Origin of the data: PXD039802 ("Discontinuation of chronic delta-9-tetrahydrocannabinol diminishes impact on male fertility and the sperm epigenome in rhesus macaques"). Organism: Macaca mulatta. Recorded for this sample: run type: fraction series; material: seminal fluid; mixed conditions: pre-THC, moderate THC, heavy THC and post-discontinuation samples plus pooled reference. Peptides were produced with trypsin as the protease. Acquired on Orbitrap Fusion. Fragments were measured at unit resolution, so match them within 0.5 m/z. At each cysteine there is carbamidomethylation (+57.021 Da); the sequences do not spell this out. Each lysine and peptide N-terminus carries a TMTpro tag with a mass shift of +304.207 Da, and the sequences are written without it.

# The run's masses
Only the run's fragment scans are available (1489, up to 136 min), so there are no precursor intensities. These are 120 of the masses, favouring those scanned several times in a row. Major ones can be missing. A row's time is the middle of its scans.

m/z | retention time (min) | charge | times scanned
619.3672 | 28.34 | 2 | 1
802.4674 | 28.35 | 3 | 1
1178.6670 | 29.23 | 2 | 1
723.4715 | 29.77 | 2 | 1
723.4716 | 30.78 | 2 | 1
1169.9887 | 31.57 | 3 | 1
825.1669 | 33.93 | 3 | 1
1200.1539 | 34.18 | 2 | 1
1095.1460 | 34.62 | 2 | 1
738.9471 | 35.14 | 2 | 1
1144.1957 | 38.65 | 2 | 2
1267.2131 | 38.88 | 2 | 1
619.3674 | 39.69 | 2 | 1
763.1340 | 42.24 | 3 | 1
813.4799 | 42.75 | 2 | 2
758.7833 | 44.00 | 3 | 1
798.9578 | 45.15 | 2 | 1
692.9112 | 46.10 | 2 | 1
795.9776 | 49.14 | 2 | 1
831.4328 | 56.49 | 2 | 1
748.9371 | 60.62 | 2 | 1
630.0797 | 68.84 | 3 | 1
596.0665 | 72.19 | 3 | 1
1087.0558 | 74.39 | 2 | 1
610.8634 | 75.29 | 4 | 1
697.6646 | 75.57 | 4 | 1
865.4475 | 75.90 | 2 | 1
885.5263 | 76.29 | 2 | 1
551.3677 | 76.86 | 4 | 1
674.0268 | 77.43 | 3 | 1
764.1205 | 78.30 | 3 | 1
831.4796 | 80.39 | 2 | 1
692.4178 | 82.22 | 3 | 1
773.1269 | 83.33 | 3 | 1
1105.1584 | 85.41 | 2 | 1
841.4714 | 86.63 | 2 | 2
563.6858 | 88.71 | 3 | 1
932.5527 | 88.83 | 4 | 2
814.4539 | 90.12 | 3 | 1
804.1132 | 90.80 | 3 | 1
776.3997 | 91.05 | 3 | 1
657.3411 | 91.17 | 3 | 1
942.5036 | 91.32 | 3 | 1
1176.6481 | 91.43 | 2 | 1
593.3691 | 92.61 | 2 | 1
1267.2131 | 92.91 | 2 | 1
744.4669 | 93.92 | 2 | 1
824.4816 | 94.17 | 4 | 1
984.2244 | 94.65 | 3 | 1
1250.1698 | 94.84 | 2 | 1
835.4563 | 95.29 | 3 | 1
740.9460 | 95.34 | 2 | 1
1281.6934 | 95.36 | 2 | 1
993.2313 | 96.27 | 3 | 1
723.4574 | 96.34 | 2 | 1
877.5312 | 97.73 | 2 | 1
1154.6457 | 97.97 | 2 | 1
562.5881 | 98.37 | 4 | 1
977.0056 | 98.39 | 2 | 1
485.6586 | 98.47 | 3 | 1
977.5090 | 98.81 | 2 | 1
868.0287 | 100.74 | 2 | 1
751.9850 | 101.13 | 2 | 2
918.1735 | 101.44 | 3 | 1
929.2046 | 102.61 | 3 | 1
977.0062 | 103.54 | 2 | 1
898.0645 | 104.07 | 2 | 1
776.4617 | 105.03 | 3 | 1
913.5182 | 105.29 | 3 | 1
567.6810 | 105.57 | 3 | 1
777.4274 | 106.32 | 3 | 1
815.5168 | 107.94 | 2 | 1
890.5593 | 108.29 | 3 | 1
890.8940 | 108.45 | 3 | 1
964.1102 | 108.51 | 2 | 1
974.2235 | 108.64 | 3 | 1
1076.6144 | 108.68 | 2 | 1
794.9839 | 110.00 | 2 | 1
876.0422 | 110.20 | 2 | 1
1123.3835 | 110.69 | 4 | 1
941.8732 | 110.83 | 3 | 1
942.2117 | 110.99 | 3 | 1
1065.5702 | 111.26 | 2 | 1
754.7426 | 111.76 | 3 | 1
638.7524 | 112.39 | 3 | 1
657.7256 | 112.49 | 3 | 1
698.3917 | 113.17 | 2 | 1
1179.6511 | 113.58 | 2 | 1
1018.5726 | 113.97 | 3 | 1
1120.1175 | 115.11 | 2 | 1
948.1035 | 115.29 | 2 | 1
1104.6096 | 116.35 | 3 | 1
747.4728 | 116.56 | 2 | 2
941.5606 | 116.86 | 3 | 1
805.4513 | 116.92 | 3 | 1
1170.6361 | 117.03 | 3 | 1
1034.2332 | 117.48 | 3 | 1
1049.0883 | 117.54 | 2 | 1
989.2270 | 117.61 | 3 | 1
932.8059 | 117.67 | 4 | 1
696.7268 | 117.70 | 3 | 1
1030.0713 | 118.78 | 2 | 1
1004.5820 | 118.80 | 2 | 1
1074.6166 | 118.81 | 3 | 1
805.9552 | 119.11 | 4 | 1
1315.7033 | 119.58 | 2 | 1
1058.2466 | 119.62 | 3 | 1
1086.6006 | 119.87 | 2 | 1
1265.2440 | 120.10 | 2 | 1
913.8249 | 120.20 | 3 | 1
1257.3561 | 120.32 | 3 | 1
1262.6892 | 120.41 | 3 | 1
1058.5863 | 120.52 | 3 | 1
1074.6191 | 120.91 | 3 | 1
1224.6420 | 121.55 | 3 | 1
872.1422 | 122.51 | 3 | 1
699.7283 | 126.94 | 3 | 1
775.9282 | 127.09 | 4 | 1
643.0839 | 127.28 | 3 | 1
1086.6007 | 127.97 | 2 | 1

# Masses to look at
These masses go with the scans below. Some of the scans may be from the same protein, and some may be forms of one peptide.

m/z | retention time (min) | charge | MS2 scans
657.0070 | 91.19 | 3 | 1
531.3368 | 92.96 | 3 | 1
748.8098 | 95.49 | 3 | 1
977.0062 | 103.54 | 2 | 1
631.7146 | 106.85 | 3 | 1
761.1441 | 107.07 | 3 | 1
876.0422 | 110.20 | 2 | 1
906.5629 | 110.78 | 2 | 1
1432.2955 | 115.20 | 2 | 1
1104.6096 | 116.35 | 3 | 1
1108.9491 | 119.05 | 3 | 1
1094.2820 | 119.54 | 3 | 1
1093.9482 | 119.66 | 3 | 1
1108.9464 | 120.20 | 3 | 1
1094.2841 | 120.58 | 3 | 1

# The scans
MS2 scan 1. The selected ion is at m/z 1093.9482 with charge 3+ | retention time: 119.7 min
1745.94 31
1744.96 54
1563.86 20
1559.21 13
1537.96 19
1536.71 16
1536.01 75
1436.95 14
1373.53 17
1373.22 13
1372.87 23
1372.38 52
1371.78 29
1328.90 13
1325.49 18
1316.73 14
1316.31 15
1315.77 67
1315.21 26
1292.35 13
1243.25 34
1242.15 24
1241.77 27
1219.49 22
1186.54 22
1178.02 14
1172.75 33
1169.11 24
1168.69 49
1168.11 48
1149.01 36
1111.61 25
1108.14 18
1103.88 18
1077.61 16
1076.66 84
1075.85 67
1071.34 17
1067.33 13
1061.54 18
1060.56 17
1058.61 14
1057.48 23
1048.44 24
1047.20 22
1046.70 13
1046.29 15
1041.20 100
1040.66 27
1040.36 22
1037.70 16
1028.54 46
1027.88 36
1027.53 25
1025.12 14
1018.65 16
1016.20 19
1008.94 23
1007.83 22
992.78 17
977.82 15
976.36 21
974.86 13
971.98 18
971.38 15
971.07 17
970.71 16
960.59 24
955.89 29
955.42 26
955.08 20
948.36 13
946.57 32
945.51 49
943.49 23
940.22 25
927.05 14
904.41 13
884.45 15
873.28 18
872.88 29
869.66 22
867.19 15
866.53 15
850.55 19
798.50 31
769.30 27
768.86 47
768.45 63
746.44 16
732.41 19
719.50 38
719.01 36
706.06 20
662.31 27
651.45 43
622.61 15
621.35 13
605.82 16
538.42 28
Candidate peptides:
- FNRPFLMIIVPMDTQNIFFISK, firm
Peak identities: 538.42 [y2 +SK], 651.45 [y3 +I], 798.50 [y4 +F], 945.51 [y5 +F], 1172.75 [y7 +NI], 1744.96 [y12], 873.28 [y12++], 605.82 [b7++], 1436.95 [b9 +II], 719.01 [b9++], 1536.01 [b10 +V], 768.45 [b10++], 940.22 [b13++ +PMD], 1111.61 [b16++ +TQN], 1168.11 [b17++ +I], 1241.77 [b18++ +F], 1315.21 [b19++ +F], 1371.78 [b20++ +I], 1040.66 [y6-H2O], 946.57 [y5 isotope], 1745.94 [y12 isotope]

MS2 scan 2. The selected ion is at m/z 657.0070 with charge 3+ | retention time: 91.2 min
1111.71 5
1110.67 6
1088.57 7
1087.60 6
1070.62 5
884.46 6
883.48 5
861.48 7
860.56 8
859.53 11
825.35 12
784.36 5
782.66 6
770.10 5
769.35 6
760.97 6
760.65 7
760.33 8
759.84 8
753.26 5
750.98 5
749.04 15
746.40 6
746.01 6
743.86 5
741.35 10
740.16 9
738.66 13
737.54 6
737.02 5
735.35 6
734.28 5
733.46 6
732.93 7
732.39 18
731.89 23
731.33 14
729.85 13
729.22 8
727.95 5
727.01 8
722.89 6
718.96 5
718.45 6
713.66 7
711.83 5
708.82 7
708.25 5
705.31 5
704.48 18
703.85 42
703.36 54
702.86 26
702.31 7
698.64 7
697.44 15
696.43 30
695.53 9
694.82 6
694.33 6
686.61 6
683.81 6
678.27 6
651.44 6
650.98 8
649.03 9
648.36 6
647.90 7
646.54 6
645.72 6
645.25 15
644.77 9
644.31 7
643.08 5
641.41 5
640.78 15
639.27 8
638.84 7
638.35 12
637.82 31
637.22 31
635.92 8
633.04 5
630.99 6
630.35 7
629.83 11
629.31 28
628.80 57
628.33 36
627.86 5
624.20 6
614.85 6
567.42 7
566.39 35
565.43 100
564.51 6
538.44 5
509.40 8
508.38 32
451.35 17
Candidate peptides:
- FM(+15.99)LCAGSWMGGK, good
- FMLCAGSWM(+15.99)GGK, speculative
Peak identities (first sequence): 451.35 [y1 +K], 508.38 [y2 +G], 565.43 [y3 +G], 696.43 [y4 +M], 1087.60 [b7], 637.22 [b8++ +W], 702.86 [b9++ +M], 731.33 [b10++ +G], 760.33 [b11++ +G], 628.33 [b8-H2O++], 509.40 [y2 isotope], 566.39 [y3 isotope], 697.44 [y4 isotope]

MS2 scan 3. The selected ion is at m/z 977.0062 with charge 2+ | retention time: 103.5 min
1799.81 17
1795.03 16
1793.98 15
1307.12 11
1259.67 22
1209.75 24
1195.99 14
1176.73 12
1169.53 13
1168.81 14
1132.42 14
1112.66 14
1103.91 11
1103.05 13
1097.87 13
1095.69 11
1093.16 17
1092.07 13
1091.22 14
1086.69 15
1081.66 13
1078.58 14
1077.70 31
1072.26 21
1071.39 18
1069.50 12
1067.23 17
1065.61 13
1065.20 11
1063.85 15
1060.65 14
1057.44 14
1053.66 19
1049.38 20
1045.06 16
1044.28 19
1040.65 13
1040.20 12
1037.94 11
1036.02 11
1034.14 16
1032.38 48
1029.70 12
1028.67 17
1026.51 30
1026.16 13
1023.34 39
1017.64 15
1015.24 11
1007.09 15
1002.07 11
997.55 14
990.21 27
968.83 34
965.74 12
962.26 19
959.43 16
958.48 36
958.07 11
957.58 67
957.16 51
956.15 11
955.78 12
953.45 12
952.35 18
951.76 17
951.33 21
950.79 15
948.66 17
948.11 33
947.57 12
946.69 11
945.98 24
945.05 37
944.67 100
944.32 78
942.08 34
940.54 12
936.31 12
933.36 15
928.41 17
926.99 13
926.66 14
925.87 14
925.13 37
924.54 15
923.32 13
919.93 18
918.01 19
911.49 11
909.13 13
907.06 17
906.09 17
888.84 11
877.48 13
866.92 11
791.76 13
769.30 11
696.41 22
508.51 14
Candidate peptides:
- FMLCAGSWMGGK, good
Peak identities: 508.51 [y2 +GK], 1026.51 [y7], 1071.39 [b7], 696.41 [y4 or b3], 968.83 [prec-NH3++]

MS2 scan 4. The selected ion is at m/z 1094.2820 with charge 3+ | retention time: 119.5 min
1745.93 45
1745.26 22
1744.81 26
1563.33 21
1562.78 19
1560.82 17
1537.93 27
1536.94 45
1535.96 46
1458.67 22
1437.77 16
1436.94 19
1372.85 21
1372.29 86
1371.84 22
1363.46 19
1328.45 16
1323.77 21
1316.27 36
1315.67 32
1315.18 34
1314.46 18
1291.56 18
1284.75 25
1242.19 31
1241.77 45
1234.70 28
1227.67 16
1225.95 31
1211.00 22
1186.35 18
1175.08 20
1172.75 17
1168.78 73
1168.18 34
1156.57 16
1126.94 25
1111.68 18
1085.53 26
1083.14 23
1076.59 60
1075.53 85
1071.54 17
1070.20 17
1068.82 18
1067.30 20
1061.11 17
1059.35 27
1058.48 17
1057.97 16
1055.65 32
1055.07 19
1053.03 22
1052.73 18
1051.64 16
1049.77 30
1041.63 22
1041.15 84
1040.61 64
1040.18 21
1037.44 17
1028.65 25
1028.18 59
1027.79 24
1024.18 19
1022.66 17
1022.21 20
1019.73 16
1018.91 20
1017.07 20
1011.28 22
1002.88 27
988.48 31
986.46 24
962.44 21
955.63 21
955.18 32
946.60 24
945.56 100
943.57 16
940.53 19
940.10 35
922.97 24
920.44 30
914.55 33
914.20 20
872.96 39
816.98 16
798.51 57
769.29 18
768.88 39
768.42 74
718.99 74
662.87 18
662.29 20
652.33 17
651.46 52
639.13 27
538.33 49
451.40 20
Candidate peptides:
- FNRPFLMIIVPMDTQNIFFISK with an M+1 precursor, fair
- FNRPFLMIIVPMDTQ(+0.98)NIFFISK, speculative
Peak identities (first sequence): 451.40 [y1 +K], 538.33 [y2 +S], 651.46 [y3 +I], 798.51 [y4 +F], 945.56 [y5 +F], 1172.75 [y7 +NI], 1744.81 [y12], 872.96 [y12++], 922.97 [y13++ +V], 1323.77 [b8], 662.29 [b8++], 1436.94 [b9 +I], 718.99 [b9++], 1535.96 [b10 +V], 768.42 [b10++], 816.98 [b11++ +P], 940.10 [b13++ +MD], 1055.07 [b15++ +TQ], 1111.68 [b16++ +N], 1168.18 [b17++ +I], 1241.77 [b18++ +F], 1315.18 [b19++ +F], 1371.84 [b20++ +I], 1051.64 [a6], 652.33 [y3 isotope], 946.60 [y5 isotope], 1437.77 [b9 isotope], 1536.94 [b10 isotope]

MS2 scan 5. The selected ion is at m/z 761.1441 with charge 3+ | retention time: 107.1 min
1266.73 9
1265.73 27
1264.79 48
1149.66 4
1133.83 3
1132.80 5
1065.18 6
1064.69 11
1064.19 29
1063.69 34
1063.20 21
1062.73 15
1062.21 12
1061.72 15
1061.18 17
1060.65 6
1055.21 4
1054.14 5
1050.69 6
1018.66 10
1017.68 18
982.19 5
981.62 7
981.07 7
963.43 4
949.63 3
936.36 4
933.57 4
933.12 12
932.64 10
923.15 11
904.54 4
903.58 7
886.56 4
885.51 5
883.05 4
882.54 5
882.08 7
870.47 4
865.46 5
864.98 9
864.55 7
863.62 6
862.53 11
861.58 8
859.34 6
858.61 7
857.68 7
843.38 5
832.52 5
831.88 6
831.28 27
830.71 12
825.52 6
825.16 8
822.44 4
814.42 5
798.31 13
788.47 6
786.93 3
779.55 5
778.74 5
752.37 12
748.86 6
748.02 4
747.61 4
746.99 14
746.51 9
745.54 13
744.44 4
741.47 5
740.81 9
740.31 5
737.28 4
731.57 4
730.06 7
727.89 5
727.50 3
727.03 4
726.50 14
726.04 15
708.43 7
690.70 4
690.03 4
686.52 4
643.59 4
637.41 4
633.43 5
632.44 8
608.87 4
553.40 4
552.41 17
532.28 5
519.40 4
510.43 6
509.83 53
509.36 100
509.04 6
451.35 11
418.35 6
Candidate peptides:
- ITLLSAFVDPKITVR, firm
Peak identities: 1017.68 [y6], 509.36 [y6++], 1132.80 [y7 +D], 932.64 [y14++], 418.35 [b1 +I], 519.40 [b2 +T], 632.44 [b3 +L], 745.54 [b4 +L], 1050.69 [b7 +SAF], 1149.66 [b8 +V], 1264.79 [b9 +D], 1018.66 [y6 isotope], 1133.83 [y7 isotope], 1265.73 [b9 isotope]

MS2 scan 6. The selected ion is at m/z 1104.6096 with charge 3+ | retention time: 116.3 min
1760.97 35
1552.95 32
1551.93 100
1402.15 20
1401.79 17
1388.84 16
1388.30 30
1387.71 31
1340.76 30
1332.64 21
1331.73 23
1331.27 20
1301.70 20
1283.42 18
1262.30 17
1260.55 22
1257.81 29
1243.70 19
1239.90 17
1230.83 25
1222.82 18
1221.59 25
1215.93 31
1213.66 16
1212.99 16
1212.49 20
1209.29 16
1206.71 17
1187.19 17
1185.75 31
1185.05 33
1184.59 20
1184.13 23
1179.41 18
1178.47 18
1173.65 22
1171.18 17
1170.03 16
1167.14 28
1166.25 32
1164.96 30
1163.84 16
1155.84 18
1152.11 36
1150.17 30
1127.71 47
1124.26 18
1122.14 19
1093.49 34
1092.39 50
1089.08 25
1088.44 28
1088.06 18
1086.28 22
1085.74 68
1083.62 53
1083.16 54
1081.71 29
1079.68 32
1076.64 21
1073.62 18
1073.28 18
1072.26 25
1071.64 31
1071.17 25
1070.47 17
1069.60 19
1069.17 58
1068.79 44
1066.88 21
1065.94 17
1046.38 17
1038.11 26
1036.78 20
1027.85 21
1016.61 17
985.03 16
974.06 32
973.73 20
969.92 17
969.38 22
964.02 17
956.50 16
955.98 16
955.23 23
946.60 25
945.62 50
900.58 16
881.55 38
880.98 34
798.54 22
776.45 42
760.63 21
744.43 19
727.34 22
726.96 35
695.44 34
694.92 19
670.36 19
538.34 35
Relative to scan 1, this peptide measures about 31.98 Da heavier. Shared peaks include that scan's y2, y4 and y5. Moved by the same mass, divided by the ion's charge: scan 1's b13++ to 956.50, b16++ to 1127.71, b17++ to 1184.13, b18++ to 1257.81, b19++ to 1331.27.
Candidate peptides:
- FNRPFLM(+15.99)IIVPM(+15.99)DTQNIFFISK, firm
Peak identities: 538.34 [y2 +SK], 798.54 [y4 +FI], 945.62 [y5 +F], 1401.79 [y9], 1760.97 [y12 +PM(+15.99)D], 880.98 [y12++], 1173.65 [y17++], 1079.68 [b6], 726.96 [b9++ +M(+15.99)II], 1551.93 [b10 +V], 776.45 [b10++], 956.50 [b13++ +PM(+15.99)D], 1127.71 [b16++ +TQN], 1184.13 [b17++ +I], 1257.81 [b18++ +F], 1331.27 [b19++ +F], 1387.71 [b20++ +I], 946.60 [y5 isotope], 1552.95 [b10 isotope]

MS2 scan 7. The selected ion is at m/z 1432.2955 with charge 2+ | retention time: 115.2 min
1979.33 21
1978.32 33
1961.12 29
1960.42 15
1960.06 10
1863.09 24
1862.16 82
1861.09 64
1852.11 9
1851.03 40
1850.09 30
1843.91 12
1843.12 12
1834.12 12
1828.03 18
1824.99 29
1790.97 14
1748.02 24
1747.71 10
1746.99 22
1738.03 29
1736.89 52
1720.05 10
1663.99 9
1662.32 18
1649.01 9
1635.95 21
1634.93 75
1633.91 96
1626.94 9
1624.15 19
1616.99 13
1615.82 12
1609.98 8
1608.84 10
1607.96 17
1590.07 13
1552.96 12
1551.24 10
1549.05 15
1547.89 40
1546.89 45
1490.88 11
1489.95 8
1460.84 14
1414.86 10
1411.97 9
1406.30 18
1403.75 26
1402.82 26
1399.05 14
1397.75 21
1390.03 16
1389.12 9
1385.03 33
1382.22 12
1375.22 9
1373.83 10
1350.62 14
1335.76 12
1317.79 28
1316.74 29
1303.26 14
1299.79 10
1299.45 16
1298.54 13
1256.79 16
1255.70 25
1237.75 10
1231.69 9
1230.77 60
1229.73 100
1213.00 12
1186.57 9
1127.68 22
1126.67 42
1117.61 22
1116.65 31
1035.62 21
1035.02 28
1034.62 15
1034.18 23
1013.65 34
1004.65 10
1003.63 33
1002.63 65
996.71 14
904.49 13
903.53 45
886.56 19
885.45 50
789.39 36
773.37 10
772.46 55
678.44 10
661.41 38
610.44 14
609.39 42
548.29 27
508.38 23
Candidate peptides: no reliable match

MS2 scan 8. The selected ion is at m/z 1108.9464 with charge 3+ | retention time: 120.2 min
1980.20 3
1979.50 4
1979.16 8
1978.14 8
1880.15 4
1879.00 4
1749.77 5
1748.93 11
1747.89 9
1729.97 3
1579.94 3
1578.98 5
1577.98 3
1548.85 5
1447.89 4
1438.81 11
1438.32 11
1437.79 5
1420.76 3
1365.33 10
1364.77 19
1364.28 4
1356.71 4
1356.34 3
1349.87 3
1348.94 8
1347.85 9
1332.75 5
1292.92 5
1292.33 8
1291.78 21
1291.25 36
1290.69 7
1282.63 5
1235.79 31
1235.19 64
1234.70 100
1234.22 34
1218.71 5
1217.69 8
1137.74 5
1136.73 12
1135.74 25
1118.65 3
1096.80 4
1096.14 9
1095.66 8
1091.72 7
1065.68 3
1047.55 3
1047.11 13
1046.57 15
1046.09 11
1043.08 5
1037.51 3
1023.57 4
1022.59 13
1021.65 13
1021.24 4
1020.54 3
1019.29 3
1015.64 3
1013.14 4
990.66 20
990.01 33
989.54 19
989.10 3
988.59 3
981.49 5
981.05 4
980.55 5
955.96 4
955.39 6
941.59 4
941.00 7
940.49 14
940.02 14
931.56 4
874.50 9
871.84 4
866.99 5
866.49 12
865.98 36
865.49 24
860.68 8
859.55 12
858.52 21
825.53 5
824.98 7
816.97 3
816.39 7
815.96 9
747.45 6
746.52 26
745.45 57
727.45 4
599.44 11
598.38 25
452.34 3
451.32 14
Candidate peptides:
- ITDLIEDLDSQTVMVLVNYIFFK, firm
Peak identities: 451.32 [y1 +K], 598.38 [y2 +F], 745.45 [y3 +F], 858.52 [y4 +I], 1021.65 [y5 +Y], 1135.74 [y6 +N], 1234.70 [y7 +V], 1347.85 [y8 +L], 1577.98 [y10 +MV], 1332.75 [b9], 824.98 [b12++ +SQT], 1747.89 [b13 +V], 874.50 [b13++], 1879.00 [b14 +M], 940.02 [b14++], 1978.14 [b15 +V], 990.01 [b15++], 1095.66 [b17++ +LV], 1234.22 [b19++ +NY], 1290.69 [b20++ +I], 1364.28 [b21++ +F], 1437.79 [b22++ +F], 727.45 [y3-H2O], 1118.65 [y6-NH3], 815.96 [b12-H2O++], 1729.97 [b13-H2O], 865.49 [b13-H2O++], 980.55 [b15-H2O++], 452.34 [y1 isotope], 599.44 [y2 isotope], 746.52 [y3 isotope], 859.55 [y4 isotope], 1136.73 [y6 isotope], 1348.94 [y8 isotope], 1748.93 [b13 isotope], 1880.15 [b14 isotope], 1979.16 [b15 isotope]

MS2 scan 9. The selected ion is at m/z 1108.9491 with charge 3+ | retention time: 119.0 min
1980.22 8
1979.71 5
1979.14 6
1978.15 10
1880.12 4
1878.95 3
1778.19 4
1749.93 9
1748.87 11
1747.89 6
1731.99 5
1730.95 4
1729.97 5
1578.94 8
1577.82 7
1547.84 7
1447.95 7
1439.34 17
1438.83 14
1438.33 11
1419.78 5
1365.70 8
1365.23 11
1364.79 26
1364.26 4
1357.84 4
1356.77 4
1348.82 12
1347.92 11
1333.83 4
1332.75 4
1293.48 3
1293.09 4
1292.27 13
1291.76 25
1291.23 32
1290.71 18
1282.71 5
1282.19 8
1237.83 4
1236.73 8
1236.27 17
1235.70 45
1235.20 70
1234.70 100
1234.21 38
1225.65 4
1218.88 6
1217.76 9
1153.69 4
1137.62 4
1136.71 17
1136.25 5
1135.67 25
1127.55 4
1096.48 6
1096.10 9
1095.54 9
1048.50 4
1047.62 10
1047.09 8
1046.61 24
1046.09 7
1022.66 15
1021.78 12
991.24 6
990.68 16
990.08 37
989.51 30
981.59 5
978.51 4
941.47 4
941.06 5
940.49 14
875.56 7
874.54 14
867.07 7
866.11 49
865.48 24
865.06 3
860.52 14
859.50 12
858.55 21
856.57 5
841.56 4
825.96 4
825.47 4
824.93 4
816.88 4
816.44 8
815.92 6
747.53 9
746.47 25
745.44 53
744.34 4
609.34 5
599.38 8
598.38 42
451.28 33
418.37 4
Same precursor as scan 8. Recurring here: that scan's y2, y3, y4, y5, y6, y7, y8 and y10.
Candidate peptides:
- ITDLIEDLDSQTVMVLVNYIFFK, firm
Peak identities: 451.28 [y1 +K], 598.38 [y2 +F], 745.44 [y3 +F], 858.55 [y4 +I], 1021.78 [y5 +Y], 1135.67 [y6 +N], 1234.70 [y7 +V], 1347.92 [y8 +L], 1577.82 [y10 +MV], 418.37 [b1 +I], 860.52 [b5], 1217.76 [b8 +EDL], 1332.75 [b9 +D], 1419.78 [b10 +S], 1547.84 [b11 +Q], 824.93 [b12++ +T], 1747.89 [b13 +V], 874.54 [b13++], 1878.95 [b14 +M], 1978.15 [b15 +V], 1096.10 [b17++ +LV], 1234.21 [b19++ +NY], 1290.71 [b20++ +I], 1364.26 [b21++ +F], 841.56 [y4-NH3], 815.92 [b12-H2O++], 1729.97 [b13-H2O], 865.48 [b13-H2O++], 989.51 [b15++ or b6], 599.38 [y2 isotope], 746.47 [y3 isotope], 859.50 [y4 isotope], 1218.88 [b8 isotope], 1333.83 [b9 isotope], 1730.95 [b13-H2O isotope], 1880.12 [b14 isotope], 1979.14 [b15 isotope]

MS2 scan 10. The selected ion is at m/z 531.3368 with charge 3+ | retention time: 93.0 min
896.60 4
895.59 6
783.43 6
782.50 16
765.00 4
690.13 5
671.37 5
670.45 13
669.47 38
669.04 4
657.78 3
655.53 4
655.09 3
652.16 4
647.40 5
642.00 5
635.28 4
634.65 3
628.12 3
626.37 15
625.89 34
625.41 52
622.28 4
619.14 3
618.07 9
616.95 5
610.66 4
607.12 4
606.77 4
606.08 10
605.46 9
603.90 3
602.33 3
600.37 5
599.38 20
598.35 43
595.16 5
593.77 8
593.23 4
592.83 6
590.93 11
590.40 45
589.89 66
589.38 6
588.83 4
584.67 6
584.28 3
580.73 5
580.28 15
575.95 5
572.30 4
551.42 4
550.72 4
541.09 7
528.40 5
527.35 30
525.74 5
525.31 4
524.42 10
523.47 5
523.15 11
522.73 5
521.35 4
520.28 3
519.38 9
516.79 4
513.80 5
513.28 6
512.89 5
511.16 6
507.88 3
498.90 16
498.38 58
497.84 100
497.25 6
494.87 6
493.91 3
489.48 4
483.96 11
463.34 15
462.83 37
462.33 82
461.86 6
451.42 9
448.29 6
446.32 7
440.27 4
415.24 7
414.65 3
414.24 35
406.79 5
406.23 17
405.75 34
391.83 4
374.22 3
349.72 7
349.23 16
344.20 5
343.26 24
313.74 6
Candidate peptides:
- LAHALLAALAPAR, firm
Peak identities: 343.26 [y3 +PAR], 414.24 [y4 +A], 527.35 [y5 +L], 598.35 [y6 +A], 669.47 [y7 +A], 782.50 [y8 +L], 895.59 [y9 +L], 483.96 [y10++ +A], 349.23 [b4++], 405.75 [b5++ +L], 462.33 [b6++ +L], 497.84 [b7++ +A], 589.89 [b9++ +AL], 625.41 [b10++ +A], 524.42 [b8-H2O++], 528.40 [y5 isotope], 599.38 [y6 isotope], 670.45 [y7 isotope], 783.43 [y8 isotope], 896.60 [y9 isotope]

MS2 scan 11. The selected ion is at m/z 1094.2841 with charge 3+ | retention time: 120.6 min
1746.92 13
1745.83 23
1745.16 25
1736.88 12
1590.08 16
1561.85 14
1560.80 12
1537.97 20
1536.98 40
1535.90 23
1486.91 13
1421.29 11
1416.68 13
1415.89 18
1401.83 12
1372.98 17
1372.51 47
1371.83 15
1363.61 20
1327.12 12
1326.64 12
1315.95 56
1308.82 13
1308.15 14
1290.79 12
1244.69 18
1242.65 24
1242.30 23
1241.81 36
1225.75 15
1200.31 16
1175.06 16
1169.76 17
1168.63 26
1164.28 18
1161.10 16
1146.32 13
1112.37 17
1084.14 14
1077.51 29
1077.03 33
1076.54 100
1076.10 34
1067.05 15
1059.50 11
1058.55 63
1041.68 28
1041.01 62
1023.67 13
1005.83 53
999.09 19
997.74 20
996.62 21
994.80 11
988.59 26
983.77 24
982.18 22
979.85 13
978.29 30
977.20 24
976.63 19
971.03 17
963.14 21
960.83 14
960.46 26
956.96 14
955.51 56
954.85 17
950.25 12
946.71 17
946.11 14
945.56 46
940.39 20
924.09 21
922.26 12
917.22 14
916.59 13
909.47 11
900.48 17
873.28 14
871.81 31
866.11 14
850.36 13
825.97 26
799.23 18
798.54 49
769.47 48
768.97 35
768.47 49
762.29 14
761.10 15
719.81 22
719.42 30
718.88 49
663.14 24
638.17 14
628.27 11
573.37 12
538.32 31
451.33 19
Candidate peptides:
- FN(+0.98)RPFLMIIVPMDTQNIFFISK, tentative
- FNRPFLMIIVPMDTQNIFFISK with an M+1 precursor, speculative
Peak identities (first sequence): 451.33 [y1 +K], 538.32 [y2 +S], 798.54 [y4 +FI], 945.56 [y5 +F], 1058.55 [y6 +I], 1401.83 [y9 +TQN], 873.28 [y12++ +PMD], 663.14 [b8++], 719.42 [b9++ +I], 1536.98 [b10 +V], 768.97 [b10++], 940.39 [b13++ +PMD], 1112.37 [b16++ +TQN], 1168.63 [b17++ +I], 1242.30 [b18++ +F], 1315.95 [b19++ +F], 1372.51 [b20++ +I], 982.18 [b14-H2O++], 1059.50 [y6 isotope], 1537.97 [b10 isotope]

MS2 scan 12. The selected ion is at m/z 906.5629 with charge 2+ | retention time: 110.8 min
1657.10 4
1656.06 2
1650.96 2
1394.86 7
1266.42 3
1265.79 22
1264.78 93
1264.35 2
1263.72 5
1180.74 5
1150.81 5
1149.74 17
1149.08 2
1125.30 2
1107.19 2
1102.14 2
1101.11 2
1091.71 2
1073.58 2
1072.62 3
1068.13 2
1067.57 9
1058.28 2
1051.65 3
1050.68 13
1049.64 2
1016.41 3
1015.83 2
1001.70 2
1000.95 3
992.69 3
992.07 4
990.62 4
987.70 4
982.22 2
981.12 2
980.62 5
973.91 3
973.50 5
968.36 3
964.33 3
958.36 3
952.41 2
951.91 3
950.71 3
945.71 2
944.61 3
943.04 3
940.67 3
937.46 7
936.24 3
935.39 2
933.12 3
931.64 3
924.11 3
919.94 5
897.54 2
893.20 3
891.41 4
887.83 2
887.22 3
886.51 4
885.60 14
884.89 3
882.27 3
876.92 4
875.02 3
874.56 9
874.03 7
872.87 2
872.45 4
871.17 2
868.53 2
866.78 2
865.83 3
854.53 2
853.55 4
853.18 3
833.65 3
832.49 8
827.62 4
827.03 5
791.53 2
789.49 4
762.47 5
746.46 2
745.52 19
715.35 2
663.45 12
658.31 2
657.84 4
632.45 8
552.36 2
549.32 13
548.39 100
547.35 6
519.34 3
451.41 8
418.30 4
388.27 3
Against scan 5, this peptide measures about 469.30 Da lighter. Shared peaks include scan 5's b1, b2, b3, b4, b7, b8 and b9. Moved by the same mass: scan 5's y6 to 548.39 (y2 here), y7 to 663.45 (y3 here).
Candidate peptides:
- ITLLSAFVDPK, firm
Peak identities: 451.41 [y1 +K], 548.39 [y2 +P], 663.45 [y3 +D], 762.47 [y4 +V], 980.62 [y6 +AF], 1067.57 [y7 +S], 1180.74 [y8 +L], 1394.86 [y10 +TL], 418.30 [b1 +I], 519.34 [b2 +T], 632.45 [b3 +L], 745.52 [b4 +L], 832.49 [b5 +S], 1050.68 [b7 +AF], 1149.74 [b8 +V], 1264.78 [b9 +D], 1049.64 [y7-H2O], 885.60 [b6-H2O], 549.32 [y2 isotope], 746.46 [b4 isotope], 833.65 [b5 isotope], 886.51 [b6-H2O isotope], 1051.65 [b7 isotope], 1150.81 [b8 isotope], 1265.79 [b9 isotope]

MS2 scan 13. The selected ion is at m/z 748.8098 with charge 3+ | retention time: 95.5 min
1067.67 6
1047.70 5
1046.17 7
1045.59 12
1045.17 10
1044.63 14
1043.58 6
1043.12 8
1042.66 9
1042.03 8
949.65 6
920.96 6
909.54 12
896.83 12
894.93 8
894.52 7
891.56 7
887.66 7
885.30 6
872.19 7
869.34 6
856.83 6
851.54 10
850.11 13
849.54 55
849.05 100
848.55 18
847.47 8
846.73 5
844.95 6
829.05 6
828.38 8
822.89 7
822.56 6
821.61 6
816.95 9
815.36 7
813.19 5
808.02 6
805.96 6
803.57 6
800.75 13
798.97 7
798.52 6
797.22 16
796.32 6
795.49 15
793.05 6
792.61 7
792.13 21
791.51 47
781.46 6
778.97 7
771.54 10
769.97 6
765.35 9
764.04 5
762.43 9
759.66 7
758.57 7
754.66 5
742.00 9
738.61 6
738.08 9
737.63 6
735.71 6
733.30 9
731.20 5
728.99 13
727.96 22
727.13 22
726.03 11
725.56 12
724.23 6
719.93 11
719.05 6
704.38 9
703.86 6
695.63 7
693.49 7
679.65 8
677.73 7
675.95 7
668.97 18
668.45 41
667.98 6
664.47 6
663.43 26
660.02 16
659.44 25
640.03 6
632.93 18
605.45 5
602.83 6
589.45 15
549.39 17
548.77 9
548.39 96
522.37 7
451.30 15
Against scan 12, the neutral mass is about 432.30 Da heavier. The peaks in common include that scan's y1, y2, y3, y4 and y7.
Candidate peptides:
- KITLLSAFVDPK, firm
Peak identities: 451.30 [y1 +K], 548.39 [y2 +P], 663.43 [y3 +D], 762.43 [y4 +V], 909.54 [y5 +F], 1067.67 [y7 +SA], 737.63 [b1 +K], 589.45 [b5++], 632.93 [b6++ +S], 668.45 [b7++ +A], 742.00 [b8++ +F], 791.51 [b9++ +V], 849.05 [b10++ +D], 664.47 [y3 isotope]

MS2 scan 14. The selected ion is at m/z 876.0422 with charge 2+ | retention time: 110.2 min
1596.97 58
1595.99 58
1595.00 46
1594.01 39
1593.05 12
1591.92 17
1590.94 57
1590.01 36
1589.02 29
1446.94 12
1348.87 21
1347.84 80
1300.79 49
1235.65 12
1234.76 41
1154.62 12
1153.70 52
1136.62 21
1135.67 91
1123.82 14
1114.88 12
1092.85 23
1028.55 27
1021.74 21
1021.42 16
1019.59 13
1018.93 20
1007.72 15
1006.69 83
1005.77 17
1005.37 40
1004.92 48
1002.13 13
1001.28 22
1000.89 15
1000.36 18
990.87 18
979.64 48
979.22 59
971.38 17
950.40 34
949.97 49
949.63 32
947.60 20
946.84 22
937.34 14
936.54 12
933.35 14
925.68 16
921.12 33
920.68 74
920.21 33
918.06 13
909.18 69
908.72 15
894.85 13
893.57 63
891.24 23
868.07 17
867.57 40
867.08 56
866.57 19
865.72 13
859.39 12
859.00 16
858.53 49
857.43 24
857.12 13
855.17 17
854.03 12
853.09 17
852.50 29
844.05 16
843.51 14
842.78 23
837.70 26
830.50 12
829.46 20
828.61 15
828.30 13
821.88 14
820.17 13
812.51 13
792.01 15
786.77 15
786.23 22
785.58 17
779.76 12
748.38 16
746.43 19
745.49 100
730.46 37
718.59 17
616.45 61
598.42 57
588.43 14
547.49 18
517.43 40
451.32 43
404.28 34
Compared with scan 8, the neutral mass is about 1573.75 Da lighter. Shared peaks include scan 8's y1, y2, y3, y4, y5, y6, y7 and y8. Shifted by that mass: that scan's b15 to 404.28 (b1 here).
Candidate peptides:
- VLVNYIFFK, firm
Peak identities: 451.32 [y1 +K], 598.42 [y2 +F], 745.49 [y3 +F], 858.53 [y4 +I], 1021.74 [y5 +Y], 1135.67 [y6 +N], 1234.76 [y7 +V], 1347.84 [y8 +L], 404.28 [b1 +V], 517.43 [b2 +L], 616.45 [b3 +V], 730.46 [b4 +N], 893.57 [b5 +Y], 1006.69 [b6 +I], 1153.70 [b7 +F], 1300.79 [b8 +F], 588.43 [a3], 867.08 [prec-H2O++], 746.43 [y3 isotope], 1007.72 [b6 isotope], 1136.62 [y6 isotope], 1154.62 [b7 isotope], 1235.65 [y7 isotope], 1348.87 [y8 isotope]

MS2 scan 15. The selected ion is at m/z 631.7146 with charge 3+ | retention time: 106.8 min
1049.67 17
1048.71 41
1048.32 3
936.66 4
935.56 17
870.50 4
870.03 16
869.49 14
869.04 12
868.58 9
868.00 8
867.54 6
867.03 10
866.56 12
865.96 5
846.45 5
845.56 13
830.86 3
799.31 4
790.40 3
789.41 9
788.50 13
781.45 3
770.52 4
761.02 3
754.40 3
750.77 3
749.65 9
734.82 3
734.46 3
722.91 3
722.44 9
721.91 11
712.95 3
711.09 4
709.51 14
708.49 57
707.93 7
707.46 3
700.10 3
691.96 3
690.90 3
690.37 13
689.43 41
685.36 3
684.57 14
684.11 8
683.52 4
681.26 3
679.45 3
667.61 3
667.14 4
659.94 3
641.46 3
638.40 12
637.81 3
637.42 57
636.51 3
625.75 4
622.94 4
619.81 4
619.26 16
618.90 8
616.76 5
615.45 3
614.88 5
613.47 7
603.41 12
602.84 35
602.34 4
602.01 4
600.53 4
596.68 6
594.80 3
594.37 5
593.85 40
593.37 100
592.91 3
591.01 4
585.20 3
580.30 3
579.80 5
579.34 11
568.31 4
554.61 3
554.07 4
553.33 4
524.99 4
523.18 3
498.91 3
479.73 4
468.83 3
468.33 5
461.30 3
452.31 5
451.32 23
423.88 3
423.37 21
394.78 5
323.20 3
Candidate peptides:
- GVIDVFLHAWK, firm
Peak identities: 451.32 [y1 +K], 637.42 [y2 +W], 708.49 [y3 +A], 845.56 [y4 +H], 423.37 [y4++], 602.84 [y7++ +VFL], 461.30 [b2 +GV], 689.43 [b4 +ID], 788.50 [b5 +V], 935.56 [b6 +F], 1048.71 [b7 +L], 593.37 [b8++ +H], 721.91 [b10++ +AW], 452.31 [y1 isotope], 690.37 [b4 isotope], 709.51 [y3 isotope], 846.45 [y4 isotope], 936.66 [b6 isotope], 1049.67 [b7 isotope]

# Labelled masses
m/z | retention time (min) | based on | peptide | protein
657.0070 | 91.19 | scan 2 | FM(+15.99)LCAGSWMGGK (site uncertain) | KLK3
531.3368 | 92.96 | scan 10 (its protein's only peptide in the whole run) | LAHALLAALAPAR | SHH (rests on one peptide)
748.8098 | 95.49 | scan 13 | KITLLSAFVDPK | SERPINA3
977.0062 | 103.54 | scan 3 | FMLCAGSWMGGK | KLK3
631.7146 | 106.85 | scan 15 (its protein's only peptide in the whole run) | GVIDVFLHAWK | MAN1B1 (rests on one peptide)
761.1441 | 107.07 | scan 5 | ITLLSAFVDPKITVR | SERPINA3
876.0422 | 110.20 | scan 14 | VLVNYIFFK | SERPINA3
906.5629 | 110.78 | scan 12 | ITLLSAFVDPK | SERPINA3
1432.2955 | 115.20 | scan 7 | unknown | -
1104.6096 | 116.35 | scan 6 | FNRPFLM(+15.99)IIVPM(+15.99)DTQNIFFISK | SERPINA3
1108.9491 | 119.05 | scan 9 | ITDLIEDLDSQTVMVLVNYIFFK | SERPINA3
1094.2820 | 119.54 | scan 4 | FNRPFLMIIVPMDTQNIFFISK with an M+1 precursor (uncertain) | SERPINA3
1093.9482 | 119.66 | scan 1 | FNRPFLMIIVPMDTQNIFFISK | SERPINA3
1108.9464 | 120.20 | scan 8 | ITDLIEDLDSQTVMVLVNYIFFK | SERPINA3
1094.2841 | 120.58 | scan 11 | FN(+0.98)RPFLMIIVPMDTQNIFFISK (only a guess) | SERPINA3, if the peptide is right

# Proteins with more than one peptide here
- Scans 1, 4, 5, 6, 8, 9, 12, 13 and 14: 6 peptides of Serpin family A member 3 (SERPINA3, F6SL92). These scans cover residues 192-214 and 379-416 of its 423 residues. Scan 11 may belong here too.